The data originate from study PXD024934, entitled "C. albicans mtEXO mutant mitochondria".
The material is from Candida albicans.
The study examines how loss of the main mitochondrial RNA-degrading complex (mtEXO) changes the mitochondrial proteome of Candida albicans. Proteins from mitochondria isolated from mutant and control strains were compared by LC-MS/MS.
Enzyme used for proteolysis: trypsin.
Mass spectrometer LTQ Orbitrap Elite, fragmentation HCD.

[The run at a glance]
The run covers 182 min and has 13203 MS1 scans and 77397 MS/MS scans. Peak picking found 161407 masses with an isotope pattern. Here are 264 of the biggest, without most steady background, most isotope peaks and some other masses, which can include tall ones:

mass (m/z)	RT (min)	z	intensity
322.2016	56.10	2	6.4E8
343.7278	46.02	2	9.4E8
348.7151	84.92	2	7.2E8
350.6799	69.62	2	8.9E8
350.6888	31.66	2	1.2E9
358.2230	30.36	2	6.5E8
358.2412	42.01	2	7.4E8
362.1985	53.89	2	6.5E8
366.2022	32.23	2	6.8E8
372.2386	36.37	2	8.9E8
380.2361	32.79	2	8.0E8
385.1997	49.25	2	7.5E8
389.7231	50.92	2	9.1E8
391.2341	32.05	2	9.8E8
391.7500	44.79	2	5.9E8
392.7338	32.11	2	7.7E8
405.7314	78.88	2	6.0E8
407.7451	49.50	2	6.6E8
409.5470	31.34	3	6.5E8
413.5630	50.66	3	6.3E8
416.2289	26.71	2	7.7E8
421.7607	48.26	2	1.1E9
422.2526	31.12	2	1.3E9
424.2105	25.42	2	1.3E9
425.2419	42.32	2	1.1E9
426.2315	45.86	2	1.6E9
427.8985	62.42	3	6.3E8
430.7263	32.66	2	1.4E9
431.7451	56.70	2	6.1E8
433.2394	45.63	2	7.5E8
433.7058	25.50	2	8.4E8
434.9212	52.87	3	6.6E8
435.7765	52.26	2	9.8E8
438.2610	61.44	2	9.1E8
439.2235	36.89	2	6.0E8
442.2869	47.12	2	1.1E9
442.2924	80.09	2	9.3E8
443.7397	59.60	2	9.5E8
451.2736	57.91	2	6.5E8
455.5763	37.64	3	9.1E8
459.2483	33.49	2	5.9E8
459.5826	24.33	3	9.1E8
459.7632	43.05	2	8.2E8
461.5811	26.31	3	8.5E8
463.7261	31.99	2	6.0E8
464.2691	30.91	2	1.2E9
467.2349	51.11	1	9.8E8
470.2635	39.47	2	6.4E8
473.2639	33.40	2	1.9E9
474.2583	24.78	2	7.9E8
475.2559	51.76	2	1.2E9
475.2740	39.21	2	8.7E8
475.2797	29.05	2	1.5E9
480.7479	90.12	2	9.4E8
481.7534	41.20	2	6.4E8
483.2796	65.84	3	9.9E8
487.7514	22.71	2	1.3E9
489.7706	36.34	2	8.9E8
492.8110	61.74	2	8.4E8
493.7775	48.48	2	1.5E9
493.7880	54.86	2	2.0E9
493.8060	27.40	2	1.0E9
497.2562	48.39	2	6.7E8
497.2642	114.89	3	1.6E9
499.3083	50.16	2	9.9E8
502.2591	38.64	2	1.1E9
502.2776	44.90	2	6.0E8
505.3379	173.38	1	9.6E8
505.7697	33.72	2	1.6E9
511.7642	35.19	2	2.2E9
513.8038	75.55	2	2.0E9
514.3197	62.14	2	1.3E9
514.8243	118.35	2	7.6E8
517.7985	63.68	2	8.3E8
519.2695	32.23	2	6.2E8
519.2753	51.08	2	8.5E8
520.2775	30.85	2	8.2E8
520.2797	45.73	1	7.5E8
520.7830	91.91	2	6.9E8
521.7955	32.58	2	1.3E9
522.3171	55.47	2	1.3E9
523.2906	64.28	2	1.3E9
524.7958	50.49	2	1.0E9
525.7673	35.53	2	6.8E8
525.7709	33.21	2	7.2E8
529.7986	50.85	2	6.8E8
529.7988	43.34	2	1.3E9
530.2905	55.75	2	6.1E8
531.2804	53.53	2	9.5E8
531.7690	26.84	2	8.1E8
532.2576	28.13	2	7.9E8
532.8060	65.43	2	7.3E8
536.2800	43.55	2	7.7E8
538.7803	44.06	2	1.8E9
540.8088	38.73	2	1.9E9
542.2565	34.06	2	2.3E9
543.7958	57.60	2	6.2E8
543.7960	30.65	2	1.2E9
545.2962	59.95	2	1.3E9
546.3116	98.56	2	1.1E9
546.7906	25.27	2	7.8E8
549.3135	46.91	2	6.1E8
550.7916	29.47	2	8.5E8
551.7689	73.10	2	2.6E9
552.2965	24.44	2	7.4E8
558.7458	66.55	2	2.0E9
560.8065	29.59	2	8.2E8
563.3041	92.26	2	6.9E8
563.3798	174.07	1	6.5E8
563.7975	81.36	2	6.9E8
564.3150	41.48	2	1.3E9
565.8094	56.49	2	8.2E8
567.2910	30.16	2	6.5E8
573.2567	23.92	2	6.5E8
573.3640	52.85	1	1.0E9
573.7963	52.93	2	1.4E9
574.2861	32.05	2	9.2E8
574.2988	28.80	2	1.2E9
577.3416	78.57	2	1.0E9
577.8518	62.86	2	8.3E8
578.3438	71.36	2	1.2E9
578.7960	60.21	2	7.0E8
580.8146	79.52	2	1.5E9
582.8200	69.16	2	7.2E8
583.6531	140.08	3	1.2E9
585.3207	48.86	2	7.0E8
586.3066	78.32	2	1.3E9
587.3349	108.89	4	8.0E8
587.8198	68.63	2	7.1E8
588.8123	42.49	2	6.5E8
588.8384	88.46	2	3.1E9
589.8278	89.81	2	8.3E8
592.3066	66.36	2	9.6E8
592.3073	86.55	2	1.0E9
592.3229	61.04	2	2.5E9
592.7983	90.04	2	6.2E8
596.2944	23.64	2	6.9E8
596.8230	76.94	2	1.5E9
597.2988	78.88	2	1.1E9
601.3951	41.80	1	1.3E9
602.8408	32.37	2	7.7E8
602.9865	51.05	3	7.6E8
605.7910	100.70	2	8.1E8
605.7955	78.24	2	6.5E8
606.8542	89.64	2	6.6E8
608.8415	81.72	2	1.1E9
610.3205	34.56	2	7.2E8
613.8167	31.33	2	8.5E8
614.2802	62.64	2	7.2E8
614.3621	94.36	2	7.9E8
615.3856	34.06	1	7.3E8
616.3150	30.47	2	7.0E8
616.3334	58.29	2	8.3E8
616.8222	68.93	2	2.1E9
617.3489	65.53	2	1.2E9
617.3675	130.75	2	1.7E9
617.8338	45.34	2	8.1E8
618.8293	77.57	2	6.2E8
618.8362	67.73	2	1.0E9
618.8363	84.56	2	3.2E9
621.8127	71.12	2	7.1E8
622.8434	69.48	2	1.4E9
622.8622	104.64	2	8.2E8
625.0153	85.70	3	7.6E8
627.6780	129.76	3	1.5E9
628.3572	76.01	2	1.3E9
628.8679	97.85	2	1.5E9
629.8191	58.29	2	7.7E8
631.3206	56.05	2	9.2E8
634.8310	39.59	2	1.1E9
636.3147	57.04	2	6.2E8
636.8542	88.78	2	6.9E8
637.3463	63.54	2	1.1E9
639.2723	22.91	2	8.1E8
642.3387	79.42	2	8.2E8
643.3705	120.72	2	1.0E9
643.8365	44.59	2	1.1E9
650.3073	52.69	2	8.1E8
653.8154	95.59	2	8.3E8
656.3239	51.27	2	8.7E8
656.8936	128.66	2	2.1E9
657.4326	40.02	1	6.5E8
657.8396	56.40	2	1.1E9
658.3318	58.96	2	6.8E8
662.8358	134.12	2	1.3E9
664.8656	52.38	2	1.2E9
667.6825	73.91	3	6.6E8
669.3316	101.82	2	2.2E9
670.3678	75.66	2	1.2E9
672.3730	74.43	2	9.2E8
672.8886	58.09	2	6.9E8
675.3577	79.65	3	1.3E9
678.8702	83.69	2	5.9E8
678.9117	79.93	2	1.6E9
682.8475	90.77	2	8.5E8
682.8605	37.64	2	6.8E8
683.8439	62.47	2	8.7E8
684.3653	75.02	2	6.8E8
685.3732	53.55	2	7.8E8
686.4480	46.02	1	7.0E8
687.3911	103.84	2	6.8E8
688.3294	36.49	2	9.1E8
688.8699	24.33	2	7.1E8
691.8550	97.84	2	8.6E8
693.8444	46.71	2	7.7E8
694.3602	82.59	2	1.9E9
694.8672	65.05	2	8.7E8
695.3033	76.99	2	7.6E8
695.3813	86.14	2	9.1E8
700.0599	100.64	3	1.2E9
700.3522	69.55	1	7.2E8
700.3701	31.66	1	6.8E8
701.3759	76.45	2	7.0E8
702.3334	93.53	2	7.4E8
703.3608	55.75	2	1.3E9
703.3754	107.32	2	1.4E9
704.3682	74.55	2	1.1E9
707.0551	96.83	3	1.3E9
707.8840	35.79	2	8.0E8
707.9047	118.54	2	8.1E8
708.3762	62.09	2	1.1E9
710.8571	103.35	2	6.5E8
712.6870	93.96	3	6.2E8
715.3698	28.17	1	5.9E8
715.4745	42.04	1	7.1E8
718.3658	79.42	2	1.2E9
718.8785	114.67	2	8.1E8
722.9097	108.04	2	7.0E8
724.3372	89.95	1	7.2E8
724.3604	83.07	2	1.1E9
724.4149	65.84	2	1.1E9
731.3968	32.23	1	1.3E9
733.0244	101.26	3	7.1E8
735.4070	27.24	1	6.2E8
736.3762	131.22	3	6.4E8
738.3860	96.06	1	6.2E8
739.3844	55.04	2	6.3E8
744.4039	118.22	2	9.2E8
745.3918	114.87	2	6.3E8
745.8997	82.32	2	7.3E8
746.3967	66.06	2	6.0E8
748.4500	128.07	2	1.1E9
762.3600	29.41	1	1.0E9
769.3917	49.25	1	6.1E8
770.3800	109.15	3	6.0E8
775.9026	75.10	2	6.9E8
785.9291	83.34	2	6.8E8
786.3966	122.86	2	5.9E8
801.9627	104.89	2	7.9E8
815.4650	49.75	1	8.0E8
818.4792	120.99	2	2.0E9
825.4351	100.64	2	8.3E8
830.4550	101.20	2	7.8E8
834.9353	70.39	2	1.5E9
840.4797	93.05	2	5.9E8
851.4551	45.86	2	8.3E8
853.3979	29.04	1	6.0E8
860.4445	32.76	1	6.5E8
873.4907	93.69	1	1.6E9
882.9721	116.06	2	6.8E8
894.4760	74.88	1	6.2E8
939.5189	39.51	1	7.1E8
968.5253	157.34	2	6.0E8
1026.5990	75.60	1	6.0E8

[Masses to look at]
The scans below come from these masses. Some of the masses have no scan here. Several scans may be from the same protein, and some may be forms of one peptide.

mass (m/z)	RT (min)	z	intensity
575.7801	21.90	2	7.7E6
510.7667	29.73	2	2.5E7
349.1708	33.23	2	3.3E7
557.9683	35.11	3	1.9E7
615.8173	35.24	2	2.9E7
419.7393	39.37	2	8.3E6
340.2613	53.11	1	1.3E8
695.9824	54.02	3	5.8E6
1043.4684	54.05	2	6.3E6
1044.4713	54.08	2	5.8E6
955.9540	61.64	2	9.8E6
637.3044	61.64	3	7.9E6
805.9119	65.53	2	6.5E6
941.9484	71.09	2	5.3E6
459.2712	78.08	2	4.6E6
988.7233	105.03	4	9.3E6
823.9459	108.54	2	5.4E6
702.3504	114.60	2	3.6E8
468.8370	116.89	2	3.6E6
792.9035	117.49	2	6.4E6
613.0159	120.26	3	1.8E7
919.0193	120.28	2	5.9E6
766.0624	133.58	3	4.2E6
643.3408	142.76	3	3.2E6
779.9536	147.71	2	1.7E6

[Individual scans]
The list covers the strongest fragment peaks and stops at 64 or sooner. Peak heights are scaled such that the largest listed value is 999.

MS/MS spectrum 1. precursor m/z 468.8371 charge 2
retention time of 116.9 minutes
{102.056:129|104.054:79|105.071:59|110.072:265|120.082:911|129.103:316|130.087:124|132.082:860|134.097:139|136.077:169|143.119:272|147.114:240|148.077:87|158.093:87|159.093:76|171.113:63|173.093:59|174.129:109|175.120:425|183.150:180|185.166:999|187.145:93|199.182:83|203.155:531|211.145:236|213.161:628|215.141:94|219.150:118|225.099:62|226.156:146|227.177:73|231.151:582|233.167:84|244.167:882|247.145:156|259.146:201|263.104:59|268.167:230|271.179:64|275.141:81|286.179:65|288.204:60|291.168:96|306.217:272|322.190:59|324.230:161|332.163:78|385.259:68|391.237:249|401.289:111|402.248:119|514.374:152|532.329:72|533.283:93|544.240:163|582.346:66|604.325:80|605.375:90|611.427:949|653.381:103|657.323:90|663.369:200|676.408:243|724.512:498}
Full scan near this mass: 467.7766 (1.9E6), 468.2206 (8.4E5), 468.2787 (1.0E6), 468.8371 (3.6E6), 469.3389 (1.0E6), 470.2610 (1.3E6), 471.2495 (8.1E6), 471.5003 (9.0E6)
Assignments: 175.120 (y1); 288.204 (y2); 401.289 (y3); 514.374 (y4); 611.427 (y5); 306.217 (y5++); 724.512 (y6); 213.161 (b2); 158.093 (y1-NH3); 271.179 (y2-NH3); 185.166 (a2); 324.230 (ILP internal)
Proposed sequence: VILPLIIR - 99%
From: Vps53p (VPS53, Q5AB78)

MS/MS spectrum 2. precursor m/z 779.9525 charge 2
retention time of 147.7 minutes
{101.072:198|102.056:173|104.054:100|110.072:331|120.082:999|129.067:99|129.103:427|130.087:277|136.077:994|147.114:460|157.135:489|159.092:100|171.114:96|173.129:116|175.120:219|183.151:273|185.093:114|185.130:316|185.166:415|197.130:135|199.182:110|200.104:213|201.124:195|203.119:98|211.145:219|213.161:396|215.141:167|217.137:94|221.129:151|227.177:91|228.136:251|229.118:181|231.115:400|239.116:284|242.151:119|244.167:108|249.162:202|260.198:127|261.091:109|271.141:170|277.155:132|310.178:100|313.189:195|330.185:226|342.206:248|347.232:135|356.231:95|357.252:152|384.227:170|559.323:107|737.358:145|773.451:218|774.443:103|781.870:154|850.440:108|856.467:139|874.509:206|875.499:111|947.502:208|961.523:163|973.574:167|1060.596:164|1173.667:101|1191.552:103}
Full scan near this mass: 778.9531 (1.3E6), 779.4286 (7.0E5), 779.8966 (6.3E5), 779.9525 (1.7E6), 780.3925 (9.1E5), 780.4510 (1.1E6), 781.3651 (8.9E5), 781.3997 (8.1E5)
Assignments: 147.114 (y1); 260.198 (y2); 559.323 (y5); 773.451 (y7); 874.509 (y8); 973.574 (y9); 213.161 (b2); 342.206 (b3); 129.103 (y1-H2O); 130.087 (y1-NH3); 356.231 (y3-H2O); 185.166 (a2); 102.056 (Imm-E); 104.054 (Imm-M)
Proposed sequence: LVEMLVTTIANNLK - 99%
From: Vps53p (VPS53, Q5AB78)
Probably mixed in: AIAGALVDAESLVSLK, charge 2, m/z 778.95; its peaks: 185.130 (b2); 313.189 (b4); 347.232 (y3); 384.227 (b5); 961.523 (y9); 1060.596 (y10)

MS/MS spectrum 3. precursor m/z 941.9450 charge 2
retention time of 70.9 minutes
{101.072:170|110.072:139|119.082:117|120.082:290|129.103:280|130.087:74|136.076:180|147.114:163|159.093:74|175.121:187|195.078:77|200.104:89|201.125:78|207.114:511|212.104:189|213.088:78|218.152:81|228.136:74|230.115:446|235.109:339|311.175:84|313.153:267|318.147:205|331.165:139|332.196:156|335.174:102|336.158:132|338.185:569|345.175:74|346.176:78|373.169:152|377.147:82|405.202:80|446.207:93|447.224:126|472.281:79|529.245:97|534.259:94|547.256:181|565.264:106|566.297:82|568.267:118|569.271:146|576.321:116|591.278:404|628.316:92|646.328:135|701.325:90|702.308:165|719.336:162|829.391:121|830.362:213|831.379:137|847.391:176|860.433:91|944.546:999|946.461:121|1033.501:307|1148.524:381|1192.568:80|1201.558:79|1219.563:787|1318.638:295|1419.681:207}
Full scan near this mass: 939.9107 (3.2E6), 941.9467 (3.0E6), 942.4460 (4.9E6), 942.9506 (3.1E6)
Assignments: 147.114 (y1); 218.152 (y2); 332.196 (y3); 447.224 (y4); 534.259 (y5); 591.278 (y6); 719.336 (y7); 847.391 (y8); 946.461 (y9); 1033.501 (y10); 1148.524 (y11); 1219.563 (y12); 1318.638 (y13); 1419.681 (y14); 235.109 (b2); 336.158 (b3); 565.264 (b5); 129.103 (y1-H2O); 130.087 (y1-NH3); 201.125 (y2-NH3); 701.325 (y7-H2O); 702.308 (y7-NH3); 829.391 (y8-H2O); 830.362 (y8-NH3); 1201.558 (y12-H2O); 318.147 (b3-H2O); 446.207 (b4-H2O); 547.256 (b5-H2O); 646.328 (b6-H2O); 207.114 (a2); 212.104 (TQ-H2O internal); 228.136 (VQ internal); 230.115 (TQ internal); 313.153 (TQT-H2O internal); 331.165 (TQT internal); 101.072 (Imm-Q); 120.082 (Imm-F)
Proposed sequence: SFTQTVADSVQQGSDNAK - 99%
From: a variant or close relative of Hsp12p (HSP12, A0A1D8PNC7)

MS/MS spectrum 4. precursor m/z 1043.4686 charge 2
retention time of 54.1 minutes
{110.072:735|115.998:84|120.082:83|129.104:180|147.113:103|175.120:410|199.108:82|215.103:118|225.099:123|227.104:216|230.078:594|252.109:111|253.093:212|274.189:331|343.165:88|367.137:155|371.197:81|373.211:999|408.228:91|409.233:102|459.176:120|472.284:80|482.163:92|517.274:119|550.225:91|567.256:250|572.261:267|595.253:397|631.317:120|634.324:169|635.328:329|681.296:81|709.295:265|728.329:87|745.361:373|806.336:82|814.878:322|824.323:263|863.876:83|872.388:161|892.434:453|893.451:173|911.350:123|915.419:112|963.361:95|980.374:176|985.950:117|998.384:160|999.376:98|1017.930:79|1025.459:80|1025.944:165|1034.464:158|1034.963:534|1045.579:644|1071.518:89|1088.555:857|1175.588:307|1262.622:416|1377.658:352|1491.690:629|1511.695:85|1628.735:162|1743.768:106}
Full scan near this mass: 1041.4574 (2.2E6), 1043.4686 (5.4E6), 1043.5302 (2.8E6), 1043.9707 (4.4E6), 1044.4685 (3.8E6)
Assignments: 175.120 (y1); 274.189 (y2); 517.274 (y4); 631.317 (y5); 745.361 (y6); 892.434 (y7); 1088.555 (y9); 1175.588 (y10); 1262.622 (y11); 1377.658 (y12); 1491.690 (y13); 1628.735 (y14); 814.878 (y14++); 1743.768 (y15); 872.388 (y15++); 985.950 (y17++); 230.078 (b2); 343.165 (b3); 595.253 (b5); 709.295 (b6); 824.323 (b7); 911.350 (b8); 998.384 (b9); 728.329 (y6-NH3); 1071.518 (y9-NH3); 863.876 (y15-NH3++); 980.374 (b9-H2O); 567.256 (a5); 681.296 (a6); 1034.464 (prec-H2O++); 1034.963 (prec-NH3++); 225.099 (DH-CO internal); 252.109 (HN internal); 253.093 (DH internal); 367.137 (DHN internal); 371.197 (SSPV internal); 482.163 (DHND internal); 110.072 (Imm-H); 120.082 (Imm-F)
Proposed sequence: DNIDHNDSSPVFNNNEVR - 99%
From: ATP-dependent RNA helicase SUV3, mitochondrial (SUV3, Q59TB2)

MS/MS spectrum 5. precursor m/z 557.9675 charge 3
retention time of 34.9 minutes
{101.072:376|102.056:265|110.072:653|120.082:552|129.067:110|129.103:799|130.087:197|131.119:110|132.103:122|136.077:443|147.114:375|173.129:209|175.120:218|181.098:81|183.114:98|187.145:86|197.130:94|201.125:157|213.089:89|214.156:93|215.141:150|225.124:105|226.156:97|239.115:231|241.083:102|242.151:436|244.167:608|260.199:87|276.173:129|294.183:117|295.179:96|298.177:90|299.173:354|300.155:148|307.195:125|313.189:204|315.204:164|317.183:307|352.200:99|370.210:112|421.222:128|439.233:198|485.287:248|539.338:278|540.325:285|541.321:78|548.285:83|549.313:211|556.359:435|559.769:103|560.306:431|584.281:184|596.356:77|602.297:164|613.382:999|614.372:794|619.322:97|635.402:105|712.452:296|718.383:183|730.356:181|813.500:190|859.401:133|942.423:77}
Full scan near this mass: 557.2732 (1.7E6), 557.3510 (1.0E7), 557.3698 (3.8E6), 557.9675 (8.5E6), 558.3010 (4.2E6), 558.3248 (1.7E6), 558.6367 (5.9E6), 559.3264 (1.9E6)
Assignments: 147.114 (y1); 242.151 (b2); 313.189 (b3); 370.210 (b4); 129.103 (y1-H2O); 130.087 (y1-NH3); 225.124 (b2-NH3); 295.179 (b3-H2O); 352.200 (b4-H2O); 101.072 (a1); 214.156 (a2); 110.072 (Imm-H); 120.082 (Imm-F)
Proposed sequence: QIAGRAGRFSAQHGSK isolated at M+1 - 75%
From: ATP-dependent RNA helicase SUV3, mitochondrial (SUV3, Q59TB2), if the peptide is right

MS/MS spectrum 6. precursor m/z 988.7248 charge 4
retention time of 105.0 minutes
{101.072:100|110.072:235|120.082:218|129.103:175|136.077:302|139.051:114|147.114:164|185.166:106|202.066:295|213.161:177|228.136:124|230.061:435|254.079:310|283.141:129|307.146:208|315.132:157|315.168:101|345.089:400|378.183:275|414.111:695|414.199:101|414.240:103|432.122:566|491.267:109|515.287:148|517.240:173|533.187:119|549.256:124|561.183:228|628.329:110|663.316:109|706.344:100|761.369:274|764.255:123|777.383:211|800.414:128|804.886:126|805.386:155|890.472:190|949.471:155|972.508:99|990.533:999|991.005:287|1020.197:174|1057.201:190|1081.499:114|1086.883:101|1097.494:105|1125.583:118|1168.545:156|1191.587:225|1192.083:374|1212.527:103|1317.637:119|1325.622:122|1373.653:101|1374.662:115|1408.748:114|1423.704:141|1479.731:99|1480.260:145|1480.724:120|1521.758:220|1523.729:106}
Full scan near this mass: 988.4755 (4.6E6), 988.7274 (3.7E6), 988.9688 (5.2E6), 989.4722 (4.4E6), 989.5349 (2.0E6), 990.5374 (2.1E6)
Assignments: none
Proposed sequence: unidentified

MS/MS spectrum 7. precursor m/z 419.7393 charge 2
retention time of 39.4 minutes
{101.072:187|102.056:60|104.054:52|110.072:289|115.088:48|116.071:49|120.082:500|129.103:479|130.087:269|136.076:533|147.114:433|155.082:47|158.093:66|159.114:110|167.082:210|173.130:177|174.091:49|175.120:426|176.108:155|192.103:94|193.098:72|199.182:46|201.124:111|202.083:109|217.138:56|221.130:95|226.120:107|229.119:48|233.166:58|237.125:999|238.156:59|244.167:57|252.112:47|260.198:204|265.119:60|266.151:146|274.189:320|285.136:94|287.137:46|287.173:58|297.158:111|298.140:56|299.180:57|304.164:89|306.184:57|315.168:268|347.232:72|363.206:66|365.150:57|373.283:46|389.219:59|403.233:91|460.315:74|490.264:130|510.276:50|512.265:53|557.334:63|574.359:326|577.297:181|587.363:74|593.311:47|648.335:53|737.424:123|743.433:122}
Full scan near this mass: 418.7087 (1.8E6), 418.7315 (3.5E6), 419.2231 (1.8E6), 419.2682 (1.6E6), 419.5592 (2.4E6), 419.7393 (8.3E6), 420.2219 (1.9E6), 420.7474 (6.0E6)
Assignments: 147.114 (y1); 260.198 (y2); 373.283 (y3); 460.315 (y4); 574.359 (y5); 737.424 (y6); 265.119 (b2); 129.103 (y1-H2O); 130.087 (y1-NH3); 557.334 (y5-NH3); 237.125 (a2); 297.158 (NSL-H2O internal); 315.168 (NSL internal); 365.150 (YNS internal); 136.076 (Imm-Y)
Proposed sequence: TYNSLIK - 99%
From: ATP-dependent RNA helicase SUV3, mitochondrial (SUV3, Q59TB2)

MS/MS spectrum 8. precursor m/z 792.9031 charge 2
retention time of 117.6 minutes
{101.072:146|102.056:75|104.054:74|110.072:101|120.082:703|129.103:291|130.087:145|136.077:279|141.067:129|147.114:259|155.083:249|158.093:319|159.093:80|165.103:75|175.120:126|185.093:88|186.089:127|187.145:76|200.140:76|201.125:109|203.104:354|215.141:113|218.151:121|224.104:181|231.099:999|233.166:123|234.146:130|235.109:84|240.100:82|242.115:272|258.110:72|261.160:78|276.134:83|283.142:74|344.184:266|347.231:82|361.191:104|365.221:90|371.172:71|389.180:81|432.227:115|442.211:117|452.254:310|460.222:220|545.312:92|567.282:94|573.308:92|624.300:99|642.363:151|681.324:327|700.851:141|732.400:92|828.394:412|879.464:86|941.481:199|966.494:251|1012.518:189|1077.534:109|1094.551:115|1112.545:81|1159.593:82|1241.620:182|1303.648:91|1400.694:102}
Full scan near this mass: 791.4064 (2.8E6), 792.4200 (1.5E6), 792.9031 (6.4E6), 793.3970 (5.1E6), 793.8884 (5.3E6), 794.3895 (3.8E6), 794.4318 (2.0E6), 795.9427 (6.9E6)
Assignments: 147.114 (y1); 234.146 (y2); 347.231 (y3); 732.400 (y6); 879.464 (y7); 966.494 (y8); 1094.551 (y9); 1241.620 (y10); 231.099 (b2); 344.184 (b3); 129.103 (y1-H2O); 130.087 (y1-NH3); 1077.534 (y9-NH3); 203.104 (a2); 101.072 (Imm-Q); 102.056 (Imm-E); 120.082 (Imm-F)
Proposed sequence: TEIFQSFEQQLSK - 99%
From: ATP-dependent RNA helicase SUV3, mitochondrial (SUV3, Q59TB2)

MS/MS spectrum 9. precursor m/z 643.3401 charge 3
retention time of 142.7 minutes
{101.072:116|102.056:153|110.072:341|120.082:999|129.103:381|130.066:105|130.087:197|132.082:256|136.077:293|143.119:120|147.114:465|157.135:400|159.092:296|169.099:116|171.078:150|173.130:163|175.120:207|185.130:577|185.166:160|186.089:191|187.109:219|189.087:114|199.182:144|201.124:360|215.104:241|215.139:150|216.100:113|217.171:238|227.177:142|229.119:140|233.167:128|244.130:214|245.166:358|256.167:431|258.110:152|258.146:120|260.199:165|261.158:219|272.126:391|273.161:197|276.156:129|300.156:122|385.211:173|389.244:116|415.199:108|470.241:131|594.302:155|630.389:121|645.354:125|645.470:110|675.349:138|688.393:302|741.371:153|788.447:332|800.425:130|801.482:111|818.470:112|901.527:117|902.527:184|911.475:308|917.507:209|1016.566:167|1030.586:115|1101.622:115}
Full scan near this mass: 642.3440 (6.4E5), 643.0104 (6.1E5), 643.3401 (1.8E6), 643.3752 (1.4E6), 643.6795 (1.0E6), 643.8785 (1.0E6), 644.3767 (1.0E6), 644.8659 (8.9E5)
Assignments: 147.114 (y1); 260.199 (y2); 389.244 (y3); 818.470 (y8); 800.425 (y15++); 215.104 (b2); 129.103 (y1-H2O); 130.087 (y1-NH3); 187.109 (a2); 102.056 (Imm-E); 110.072 (Imm-H)
Proposed sequence: VDLSEDISHLATSIGEIK isolated at M+1 - 90%
From: Vps53p (VPS53, Q5AB78)

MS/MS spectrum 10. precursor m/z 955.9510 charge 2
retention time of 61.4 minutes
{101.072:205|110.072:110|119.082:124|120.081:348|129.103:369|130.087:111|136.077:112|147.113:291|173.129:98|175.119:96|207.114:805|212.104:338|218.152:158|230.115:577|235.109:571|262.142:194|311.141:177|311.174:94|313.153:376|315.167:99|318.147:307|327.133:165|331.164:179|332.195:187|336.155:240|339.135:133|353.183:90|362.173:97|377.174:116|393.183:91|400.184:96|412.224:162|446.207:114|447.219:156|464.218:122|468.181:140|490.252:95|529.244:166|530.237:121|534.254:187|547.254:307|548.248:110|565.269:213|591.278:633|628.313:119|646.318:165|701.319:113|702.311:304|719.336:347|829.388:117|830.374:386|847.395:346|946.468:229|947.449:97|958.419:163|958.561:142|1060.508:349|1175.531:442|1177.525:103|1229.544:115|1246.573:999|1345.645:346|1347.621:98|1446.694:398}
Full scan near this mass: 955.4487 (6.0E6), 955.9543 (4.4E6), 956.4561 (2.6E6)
Assignments: 147.113 (y1); 218.152 (y2); 332.195 (y3); 447.219 (y4); 534.254 (y5); 591.278 (y6); 719.336 (y7); 847.395 (y8); 946.468 (y9); 1060.508 (y10); 1175.531 (y11); 1246.573 (y12); 1345.645 (y13); 1446.694 (y14); 235.109 (b2); 336.155 (b3); 464.218 (b4); 565.269 (b5); 129.103 (y1-H2O); 130.087 (y1-NH3); 315.167 (y3-NH3); 701.319 (y7-H2O); 702.311 (y7-NH3); 829.388 (y8-H2O); 830.374 (y8-NH3); 1229.544 (y12-NH3); 318.147 (b3-H2O); 446.207 (b4-H2O); 547.254 (b5-H2O); 646.318 (b6-H2O); 207.114 (a2); 212.104 (TQ-H2O internal); 230.115 (TQ internal); 313.153 (TQT-H2O internal); 331.164 (TQT internal); 400.184 (VADN internal); 101.072 (Imm-Q); 120.081 (Imm-F)
Proposed sequence: SFTQTVADNVQQGSDNAK isolated at M+1 - 99%
From: Hsp12p (HSP12, A0A1D8PNC7)

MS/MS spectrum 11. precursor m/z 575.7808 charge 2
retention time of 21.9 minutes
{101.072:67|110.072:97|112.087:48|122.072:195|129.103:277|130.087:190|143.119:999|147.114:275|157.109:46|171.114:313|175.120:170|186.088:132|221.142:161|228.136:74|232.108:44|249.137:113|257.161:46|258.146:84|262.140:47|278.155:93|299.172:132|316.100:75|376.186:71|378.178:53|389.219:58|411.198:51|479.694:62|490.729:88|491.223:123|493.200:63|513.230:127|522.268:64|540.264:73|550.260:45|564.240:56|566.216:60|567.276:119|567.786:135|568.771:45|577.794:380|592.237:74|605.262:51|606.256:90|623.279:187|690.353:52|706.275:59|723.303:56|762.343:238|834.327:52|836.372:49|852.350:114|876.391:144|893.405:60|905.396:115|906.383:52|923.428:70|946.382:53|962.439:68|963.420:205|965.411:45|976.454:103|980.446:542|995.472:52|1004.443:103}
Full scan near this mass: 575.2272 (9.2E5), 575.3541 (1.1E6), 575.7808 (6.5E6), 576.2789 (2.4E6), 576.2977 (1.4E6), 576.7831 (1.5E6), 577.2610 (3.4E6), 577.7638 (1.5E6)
Assignments: 147.114 (y1); 389.219 (y3); 623.279 (y5); 923.428 (y8); 980.446 (y9); 490.729 (y9++); 540.264 (y10++); 171.114 (b2); 228.136 (b3); 762.343 (b8); 876.391 (b9); 1004.443 (b10); 129.103 (y1-H2O); 130.087 (y1-NH3); 257.161 (y2-H2O); 258.146 (y2-NH3); 605.262 (y5-H2O); 606.256 (y5-NH3); 906.383 (y8-NH3); 962.439 (y9-H2O); 963.420 (y9-NH3); 411.198 (b5-H2O); 143.119 (a2); 976.454 (a10); 567.276 (prec-NH3++); 101.072 (Imm-Q)
Proposed sequence: AVGSNVPDNQK, carrying a sodium ion in place of a proton (+21.982 Da) at an undetermined site - 90%
From: Hsp12p (HSP12, A0A1D8PNC7)

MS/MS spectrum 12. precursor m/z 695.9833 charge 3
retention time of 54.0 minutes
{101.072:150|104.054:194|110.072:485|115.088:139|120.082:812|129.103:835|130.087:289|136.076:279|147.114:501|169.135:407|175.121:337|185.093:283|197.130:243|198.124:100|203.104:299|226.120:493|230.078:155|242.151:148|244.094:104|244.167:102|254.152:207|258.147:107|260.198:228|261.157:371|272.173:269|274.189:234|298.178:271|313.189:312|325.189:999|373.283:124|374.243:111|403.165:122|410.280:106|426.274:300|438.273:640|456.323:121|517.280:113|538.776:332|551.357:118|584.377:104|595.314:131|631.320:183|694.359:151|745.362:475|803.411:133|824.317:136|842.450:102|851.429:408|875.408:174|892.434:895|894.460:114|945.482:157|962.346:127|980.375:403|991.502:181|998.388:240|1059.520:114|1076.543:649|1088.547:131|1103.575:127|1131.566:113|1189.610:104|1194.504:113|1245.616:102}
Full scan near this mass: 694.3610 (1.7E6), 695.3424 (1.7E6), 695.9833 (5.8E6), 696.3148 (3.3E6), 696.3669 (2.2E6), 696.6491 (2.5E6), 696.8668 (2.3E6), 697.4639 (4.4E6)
Same neutral mass as scan 4, in a different charge state and at about the same time. Recurring here: that scan's b9, y1, y2, y4, y5, y6, y7 and y9.
Assignments: 175.121 (y1); 274.189 (y2); 517.280 (y4); 631.320 (y5); 745.362 (y6); 892.434 (y7); 991.502 (y8); 1088.547 (y9); 230.078 (b2); 824.317 (b7); 998.388 (b9); 1194.504 (b11); 875.408 (y7-NH3); 980.375 (b9-H2O); 110.072 (Imm-H); 120.082 (Imm-F)
Proposed sequence: DNIDHNDSSPVFNNNEVR - 99%
From: ATP-dependent RNA helicase SUV3, mitochondrial (SUV3, Q59TB2)

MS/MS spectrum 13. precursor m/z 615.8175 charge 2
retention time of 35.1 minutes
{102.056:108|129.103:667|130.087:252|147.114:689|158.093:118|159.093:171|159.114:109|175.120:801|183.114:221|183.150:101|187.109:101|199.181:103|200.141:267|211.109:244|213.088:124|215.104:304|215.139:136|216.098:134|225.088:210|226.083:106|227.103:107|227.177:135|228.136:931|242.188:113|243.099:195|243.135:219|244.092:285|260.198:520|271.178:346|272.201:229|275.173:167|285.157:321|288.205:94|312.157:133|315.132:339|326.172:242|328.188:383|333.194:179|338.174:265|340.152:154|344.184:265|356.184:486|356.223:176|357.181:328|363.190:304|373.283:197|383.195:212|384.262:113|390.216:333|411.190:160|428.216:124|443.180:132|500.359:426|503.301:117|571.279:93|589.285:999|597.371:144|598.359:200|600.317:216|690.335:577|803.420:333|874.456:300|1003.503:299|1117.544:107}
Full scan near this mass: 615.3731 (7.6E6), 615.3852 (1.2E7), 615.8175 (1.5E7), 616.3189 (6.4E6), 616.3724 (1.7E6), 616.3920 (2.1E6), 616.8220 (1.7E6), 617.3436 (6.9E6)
Assignments: 147.114 (y1); 363.190 (y3); 589.285 (y5); 690.335 (y6); 803.420 (y7); 874.456 (y8); 1003.503 (y9); 1117.544 (y10); 228.136 (b2); 357.181 (b3); 428.216 (b4); 129.103 (y1-H2O); 130.087 (y1-NH3); 571.279 (y5-H2O); 211.109 (b2-NH3); 340.152 (b3-NH3); 411.190 (b4-NH3); 200.141 (a2); 315.132 (NEA internal); 443.180 (PESE internal); 102.056 (Imm-E)
Proposed sequence: INEAITPESEK - 99%
From: Hsp12p (HSP12, A0A1D8PNC7)

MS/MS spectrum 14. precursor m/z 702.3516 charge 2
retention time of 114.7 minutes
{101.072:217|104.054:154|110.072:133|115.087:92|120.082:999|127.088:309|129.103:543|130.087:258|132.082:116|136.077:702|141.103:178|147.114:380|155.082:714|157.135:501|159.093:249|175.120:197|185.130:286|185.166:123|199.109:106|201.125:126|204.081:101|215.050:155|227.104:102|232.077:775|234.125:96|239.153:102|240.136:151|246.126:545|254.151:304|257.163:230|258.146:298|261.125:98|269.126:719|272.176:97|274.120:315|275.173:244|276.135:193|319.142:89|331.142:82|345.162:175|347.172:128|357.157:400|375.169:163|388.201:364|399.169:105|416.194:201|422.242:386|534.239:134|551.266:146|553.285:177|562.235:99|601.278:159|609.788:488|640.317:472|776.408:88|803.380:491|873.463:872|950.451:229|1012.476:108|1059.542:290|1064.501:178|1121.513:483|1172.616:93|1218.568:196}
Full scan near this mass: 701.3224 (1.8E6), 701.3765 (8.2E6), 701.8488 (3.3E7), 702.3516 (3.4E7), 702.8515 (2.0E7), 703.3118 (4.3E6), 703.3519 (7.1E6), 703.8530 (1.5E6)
Assignments: 175.120 (y1); 776.408 (y6); 873.463 (y7); 1059.542 (y8); 232.077 (b2); 345.162 (b3); 204.081 (a2); 159.093 (Imm-W)
Proposed sequence: AC[Carbamidomethyl]IWPTSNIWR - 95%
From: ATP-dependent RNA helicase SUV3, mitochondrial (SUV3, Q59TB2)
Probably mixed in: LAPGNFYSMFQK, charge 2, m/z 701.84; its peaks: 147.114 (y1); 185.130 (b2); 275.173 (y2); 422.242 (y3); 553.285 (y4); 640.317 (y5); 803.380 (y6); 950.451 (y7); 1064.501 (y8); 1121.513 (y9); 1218.568 (y10)

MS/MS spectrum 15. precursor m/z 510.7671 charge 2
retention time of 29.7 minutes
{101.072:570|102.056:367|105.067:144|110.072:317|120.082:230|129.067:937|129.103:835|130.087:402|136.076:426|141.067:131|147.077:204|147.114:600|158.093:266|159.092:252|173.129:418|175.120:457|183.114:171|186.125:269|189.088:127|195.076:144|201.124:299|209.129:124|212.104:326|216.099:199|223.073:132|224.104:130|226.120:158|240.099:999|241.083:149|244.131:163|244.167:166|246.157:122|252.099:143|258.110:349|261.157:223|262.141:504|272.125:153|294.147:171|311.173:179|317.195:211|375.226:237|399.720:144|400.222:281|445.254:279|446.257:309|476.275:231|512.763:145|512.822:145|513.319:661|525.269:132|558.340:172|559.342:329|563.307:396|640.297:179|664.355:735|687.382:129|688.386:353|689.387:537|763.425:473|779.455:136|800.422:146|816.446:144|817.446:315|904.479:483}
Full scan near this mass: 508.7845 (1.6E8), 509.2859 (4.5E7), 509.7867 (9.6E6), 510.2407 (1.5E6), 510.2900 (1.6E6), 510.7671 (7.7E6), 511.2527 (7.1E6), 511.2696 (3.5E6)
Assignments: 147.114 (y1); 262.141 (y2); 375.226 (y3); 476.275 (y4); 563.307 (y5); 664.355 (y6); 763.425 (y7); 258.110 (b2); 129.103 (y1-H2O); 130.087 (y1-NH3); 244.131 (y2-H2O); 240.099 (b2-H2O); 241.083 (b2-NH3); 102.056 (a1); 101.072 (Imm-Q)
Proposed sequence: EQVTSTLDK - 99%
From: Hsp12p (HSP12, A0A1D8PNC7)

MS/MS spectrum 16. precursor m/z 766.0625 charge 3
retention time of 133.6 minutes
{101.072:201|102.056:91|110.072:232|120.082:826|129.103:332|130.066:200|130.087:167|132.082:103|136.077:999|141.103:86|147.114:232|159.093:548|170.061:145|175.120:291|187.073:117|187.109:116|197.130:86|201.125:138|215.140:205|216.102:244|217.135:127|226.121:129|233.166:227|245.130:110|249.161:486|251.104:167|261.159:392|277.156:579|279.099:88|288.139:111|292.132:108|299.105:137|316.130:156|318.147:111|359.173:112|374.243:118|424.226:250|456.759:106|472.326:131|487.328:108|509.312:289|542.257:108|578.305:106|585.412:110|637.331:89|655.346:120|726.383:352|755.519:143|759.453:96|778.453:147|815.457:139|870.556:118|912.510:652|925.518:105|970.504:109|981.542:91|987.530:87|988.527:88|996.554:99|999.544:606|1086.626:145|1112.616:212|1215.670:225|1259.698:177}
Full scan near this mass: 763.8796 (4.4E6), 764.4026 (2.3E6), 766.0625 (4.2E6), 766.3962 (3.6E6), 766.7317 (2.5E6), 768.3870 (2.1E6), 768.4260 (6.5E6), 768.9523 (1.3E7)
Assignments: 147.114 (y1); 261.159 (y2); 374.243 (y3); 487.328 (y4); 778.453 (y6); 925.518 (y7); 996.554 (y8); 542.257 (b5); 655.346 (b6); 726.383 (b7); 970.504 (b9); 129.103 (y1-H2O); 130.087 (y1-NH3); 637.331 (b6-H2O); 359.173 (PFN internal); 101.072 (Imm-Q); 110.072 (Imm-H); 120.082 (Imm-F); 136.077 (Imm-Y)
Proposed sequence: TTTHTIAPFNTDAFYQLINK - 99%
From: Vps53p (VPS53, Q5AB78)

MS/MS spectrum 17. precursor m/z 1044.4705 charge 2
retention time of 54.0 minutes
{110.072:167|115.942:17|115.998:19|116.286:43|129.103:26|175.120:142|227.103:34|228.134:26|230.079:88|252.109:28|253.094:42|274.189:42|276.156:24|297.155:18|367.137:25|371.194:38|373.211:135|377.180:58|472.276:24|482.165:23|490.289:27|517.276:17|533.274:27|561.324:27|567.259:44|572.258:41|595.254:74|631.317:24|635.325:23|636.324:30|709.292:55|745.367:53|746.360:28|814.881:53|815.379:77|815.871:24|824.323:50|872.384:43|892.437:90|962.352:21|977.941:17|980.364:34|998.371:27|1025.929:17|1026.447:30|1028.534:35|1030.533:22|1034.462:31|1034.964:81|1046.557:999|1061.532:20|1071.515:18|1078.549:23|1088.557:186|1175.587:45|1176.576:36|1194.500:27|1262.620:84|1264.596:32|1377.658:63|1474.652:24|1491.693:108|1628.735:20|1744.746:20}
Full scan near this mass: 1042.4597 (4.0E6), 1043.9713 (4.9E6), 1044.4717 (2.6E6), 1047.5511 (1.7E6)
Assignments: 175.120 (y1); 274.189 (y2); 517.276 (y4); 631.317 (y5); 745.367 (y6); 892.437 (y7); 1088.557 (y9); 1175.587 (y10); 1262.620 (y11); 1377.658 (y12); 1491.693 (y13); 746.360 (y13++); 1628.735 (y14); 814.881 (y14++); 872.384 (y15++); 230.079 (b2); 595.254 (b5); 709.292 (b6); 824.323 (b7); 1194.500 (b11); 1071.515 (y9-NH3); 1474.652 (y13-NH3); 980.364 (b9-H2O); 567.259 (a5); 1034.462 (prec-H2O++); 1034.964 (prec-NH3++); 228.134 (NI internal); 252.109 (HN internal); 253.094 (DH internal); 367.137 (DHN internal); 371.194 (SSPV internal); 482.165 (DHND internal); 110.072 (Imm-H); 815.379 (y14++ isotope)
Proposed sequence: DNIDHNDSSPVFNNNEVR isolated at M+2 - 99%
From: ATP-dependent RNA helicase SUV3, mitochondrial (SUV3, Q59TB2)

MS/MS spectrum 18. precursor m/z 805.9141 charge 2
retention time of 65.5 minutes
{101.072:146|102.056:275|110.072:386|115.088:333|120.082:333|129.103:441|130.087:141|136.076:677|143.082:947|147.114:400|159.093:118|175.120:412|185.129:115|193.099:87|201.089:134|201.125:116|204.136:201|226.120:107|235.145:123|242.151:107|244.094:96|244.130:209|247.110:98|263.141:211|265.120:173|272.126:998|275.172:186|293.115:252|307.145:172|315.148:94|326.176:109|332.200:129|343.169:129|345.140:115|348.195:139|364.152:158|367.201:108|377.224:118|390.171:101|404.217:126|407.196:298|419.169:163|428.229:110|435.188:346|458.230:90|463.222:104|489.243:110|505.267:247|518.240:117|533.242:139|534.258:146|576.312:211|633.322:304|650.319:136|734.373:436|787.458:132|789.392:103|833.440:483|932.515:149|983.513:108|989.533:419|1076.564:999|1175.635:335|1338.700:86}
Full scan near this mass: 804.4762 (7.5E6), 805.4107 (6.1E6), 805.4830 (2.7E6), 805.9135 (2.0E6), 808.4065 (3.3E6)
Assignments: 147.114 (y1); 275.172 (y3); 404.217 (y4); 505.267 (y5); 633.322 (y7); 734.373 (y8); 833.440 (y9); 932.515 (y10); 989.533 (y11); 1076.564 (y12); 1175.635 (y13); 1338.700 (y14); 143.082 (b2); 272.126 (b3); 435.188 (b4); 534.258 (b5); 129.103 (y1-H2O); 130.087 (y1-NH3); 201.125 (y2-NH3); 115.088 (a2); 244.130 (a3); 407.196 (a4); 201.089 (AE internal); 235.145 (YV-CO internal); 263.141 (YV internal); 265.120 (EY-CO internal); 293.115 (EY internal); 364.152 (AEY internal); 463.222 (AEYV internal); 102.056 (Imm-E); 136.076 (Imm-Y)
Proposed sequence: AAEYVSGVVTGATEGAK isolated at M+1 - 99%
From: Hsp12p (HSP12, A0A1D8PNC7)

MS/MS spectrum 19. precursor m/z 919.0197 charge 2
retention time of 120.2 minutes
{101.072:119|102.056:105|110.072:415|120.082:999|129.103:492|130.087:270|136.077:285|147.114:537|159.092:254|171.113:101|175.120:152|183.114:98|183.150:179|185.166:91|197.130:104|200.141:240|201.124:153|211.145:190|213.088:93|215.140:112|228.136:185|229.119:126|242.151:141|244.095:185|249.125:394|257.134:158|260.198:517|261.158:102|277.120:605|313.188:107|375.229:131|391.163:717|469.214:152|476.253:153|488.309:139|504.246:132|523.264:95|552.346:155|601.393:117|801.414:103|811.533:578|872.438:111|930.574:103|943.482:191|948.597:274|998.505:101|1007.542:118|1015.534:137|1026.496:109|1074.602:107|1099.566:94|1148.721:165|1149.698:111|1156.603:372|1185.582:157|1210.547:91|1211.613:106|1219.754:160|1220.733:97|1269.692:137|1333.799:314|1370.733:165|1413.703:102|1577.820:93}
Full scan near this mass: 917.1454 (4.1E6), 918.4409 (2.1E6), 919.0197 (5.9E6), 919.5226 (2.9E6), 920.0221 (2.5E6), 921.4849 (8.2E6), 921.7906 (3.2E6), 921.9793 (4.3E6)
Assignments: 147.114 (y1); 260.198 (y2); 375.229 (y3); 488.309 (y4); 601.393 (y5); 811.533 (y7); 948.597 (y8); 1148.721 (y10); 1219.754 (y11); 1333.799 (y12); 277.120 (b2); 391.163 (b3); 504.246 (b4); 1026.496 (b9); 1577.820 (b14); 129.103 (y1-H2O); 130.087 (y1-NH3); 930.574 (y8-H2O); 249.125 (a2); 476.253 (a4); 998.505 (a9); 183.114 (SI-H2O internal); 183.150 (PI-CO internal); 200.141 (NI-CO internal); 201.124 (SI internal); 211.145 (PI internal); 228.136 (NI internal); 229.119 (LD internal); 244.095 (EN internal); 552.346 (PILLD internal); 102.056 (Imm-E); 110.072 (Imm-H); 120.082 (Imm-F)
Proposed sequence: FENINASIHPILLDLK - 99%
From: ATP-dependent RNA helicase SUV3, mitochondrial (SUV3, Q59TB2)

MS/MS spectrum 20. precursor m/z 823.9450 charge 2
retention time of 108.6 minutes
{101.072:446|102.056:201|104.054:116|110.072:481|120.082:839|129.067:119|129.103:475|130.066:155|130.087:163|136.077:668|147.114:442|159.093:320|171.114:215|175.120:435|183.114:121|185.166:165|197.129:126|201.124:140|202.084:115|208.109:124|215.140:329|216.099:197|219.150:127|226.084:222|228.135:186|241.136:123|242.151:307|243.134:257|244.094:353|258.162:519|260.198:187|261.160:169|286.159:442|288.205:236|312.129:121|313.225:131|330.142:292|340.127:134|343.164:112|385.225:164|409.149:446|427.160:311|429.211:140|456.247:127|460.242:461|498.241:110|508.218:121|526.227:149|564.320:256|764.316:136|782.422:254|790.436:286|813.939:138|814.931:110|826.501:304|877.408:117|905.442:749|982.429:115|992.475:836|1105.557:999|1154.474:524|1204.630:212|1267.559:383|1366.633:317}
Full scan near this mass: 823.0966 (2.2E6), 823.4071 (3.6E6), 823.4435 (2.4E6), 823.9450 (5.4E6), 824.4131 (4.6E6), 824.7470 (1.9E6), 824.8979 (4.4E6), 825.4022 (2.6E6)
Assignments: 147.114 (y1); 260.198 (y2); 498.241 (b4); 129.103 (y1-H2O); 130.087 (y1-NH3); 219.150 (a2); 814.931 (prec-NH3++); 101.072 (Imm-Q); 110.072 (Imm-H); 120.082 (Imm-F)
Proposed sequence: FVNHQFGDLQSLLK isolated at M+1 - 50%; alternatively GDAVVLMGKNTMVRR - 10%
Different peptides fit this precursor.
From: Vps53p (VPS53, Q5AB78), if the peptide is right

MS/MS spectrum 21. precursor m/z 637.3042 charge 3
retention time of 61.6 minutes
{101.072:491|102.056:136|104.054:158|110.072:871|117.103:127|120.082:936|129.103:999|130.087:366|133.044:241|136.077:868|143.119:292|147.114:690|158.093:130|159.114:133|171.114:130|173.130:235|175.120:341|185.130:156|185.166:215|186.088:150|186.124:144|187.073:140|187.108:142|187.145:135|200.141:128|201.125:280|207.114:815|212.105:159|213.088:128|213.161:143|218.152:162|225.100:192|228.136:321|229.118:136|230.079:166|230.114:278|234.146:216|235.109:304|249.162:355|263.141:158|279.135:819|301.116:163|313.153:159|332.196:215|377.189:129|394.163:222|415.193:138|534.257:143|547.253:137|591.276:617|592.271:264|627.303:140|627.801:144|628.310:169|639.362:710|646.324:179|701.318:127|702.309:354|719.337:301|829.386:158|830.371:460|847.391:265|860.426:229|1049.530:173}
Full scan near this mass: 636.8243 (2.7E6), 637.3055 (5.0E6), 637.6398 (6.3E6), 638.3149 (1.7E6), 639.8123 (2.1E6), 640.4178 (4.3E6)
Assignments: 147.114 (y1); 218.152 (y2); 332.196 (y3); 534.257 (y5); 591.276 (y6); 719.337 (y7); 847.391 (y8); 235.109 (b2); 129.103 (y1-H2O); 130.087 (y1-NH3); 200.141 (y2-H2O); 201.125 (y2-NH3); 702.309 (y7-NH3); 829.386 (y8-H2O); 830.371 (y8-NH3); 415.193 (y8-H2O++); 547.253 (b5-H2O); 646.324 (b6-H2O); 207.114 (a2); 301.116 (ADN internal); 101.072 (Imm-Q); 120.082 (Imm-F)
Proposed sequence: SFTQTVADNVQQGSDNAK - 90%
From: Hsp12p (HSP12, A0A1D8PNC7)

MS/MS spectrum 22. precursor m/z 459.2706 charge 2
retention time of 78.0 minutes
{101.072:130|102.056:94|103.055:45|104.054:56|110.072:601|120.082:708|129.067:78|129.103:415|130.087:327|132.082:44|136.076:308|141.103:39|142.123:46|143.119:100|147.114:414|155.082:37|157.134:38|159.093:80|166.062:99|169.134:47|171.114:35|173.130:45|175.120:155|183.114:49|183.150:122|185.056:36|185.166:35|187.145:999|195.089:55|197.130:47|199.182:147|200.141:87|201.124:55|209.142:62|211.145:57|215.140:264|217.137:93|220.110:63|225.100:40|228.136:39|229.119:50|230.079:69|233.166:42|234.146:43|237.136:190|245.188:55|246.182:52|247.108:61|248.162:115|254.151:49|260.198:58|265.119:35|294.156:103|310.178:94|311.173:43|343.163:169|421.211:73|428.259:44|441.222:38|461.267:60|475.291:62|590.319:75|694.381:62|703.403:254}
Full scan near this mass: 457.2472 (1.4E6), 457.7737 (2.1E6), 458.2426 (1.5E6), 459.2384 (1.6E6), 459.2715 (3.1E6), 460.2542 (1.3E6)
Assignments: 147.114 (y1); 248.162 (y2); 475.291 (y4); 590.319 (y5); 703.403 (y6); 215.140 (b2); 129.103 (y1-H2O); 130.087 (y1-NH3); 197.130 (b2-H2O); 187.145 (a2); 343.163 (LDN internal)
Proposed sequence: TLLDNLTK - 99%
From: Vps53p (VPS53, Q5AB78)

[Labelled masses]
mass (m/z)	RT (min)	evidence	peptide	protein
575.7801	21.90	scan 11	AVGSNVPDNQK, carrying a sodium ion in place of a proton (+21.982 Da) at an undetermined site	HSP12
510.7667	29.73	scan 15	EQVTSTLDK	HSP12
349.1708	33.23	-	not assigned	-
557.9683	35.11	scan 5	QIAGRAGRFSAQHGSK isolated at M+1 (uncertain)	SUV3, if the peptide is right
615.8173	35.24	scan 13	INEAITPESEK	HSP12
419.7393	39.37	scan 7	TYNSLIK	SUV3
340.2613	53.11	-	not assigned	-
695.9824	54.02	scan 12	DNIDHNDSSPVFNNNEVR	SUV3
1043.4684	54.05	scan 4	DNIDHNDSSPVFNNNEVR	SUV3
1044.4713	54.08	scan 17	DNIDHNDSSPVFNNNEVR isolated at M+2	SUV3
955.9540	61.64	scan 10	SFTQTVADNVQQGSDNAK isolated at M+1	HSP12
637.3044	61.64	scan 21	SFTQTVADNVQQGSDNAK	HSP12
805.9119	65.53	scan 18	AAEYVSGVVTGATEGAK isolated at M+1	HSP12
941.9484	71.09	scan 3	SFTQTVADSVQQGSDNAK	a variant or close relative of HSP12
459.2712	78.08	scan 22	TLLDNLTK	VPS53
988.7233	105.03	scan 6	not assigned	-
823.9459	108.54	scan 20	FVNHQFGDLQSLLK isolated at M+1 (only a guess)	VPS53, if the peptide is right
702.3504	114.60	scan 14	AC[Carbamidomethyl]IWPTSNIWR	SUV3
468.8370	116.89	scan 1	VILPLIIR	VPS53
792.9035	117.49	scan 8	TEIFQSFEQQLSK	SUV3
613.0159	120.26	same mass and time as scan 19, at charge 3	FENINASIHPILLDLK	SUV3
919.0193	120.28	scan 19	FENINASIHPILLDLK	SUV3
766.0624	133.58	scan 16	TTTHTIAPFNTDAFYQLINK	VPS53
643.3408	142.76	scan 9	VDLSEDISHLATSIGEIK isolated at M+1	VPS53
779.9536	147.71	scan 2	LVEMLVTTIANNLK	VPS53

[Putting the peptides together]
- Scans 1, 2, 9, 16 and 22: 5 peptides of Vps53p (VPS53, Q5AB78). These scans cover residues 53-70, 282-289, 429-448, 499-506 and 517-530 of its 699 residues. Scan 20 may belong here too.
- Scans 3, 10, 11, 13, 15, 18 and 21: 6 peptides of Hsp12p (HSP12, A0A1D8PNC7) or of its close relatives.
- Scans 4, 7, 8, 12, 14, 17 and 19: 5 peptides of ATP-dependent RNA helicase SUV3, mitochondrial (SUV3, Q59TB2). These scans cover residues 47-80, 104-116, 228-234 and 518-528 of its 720 residues. Scan 5 may belong here too.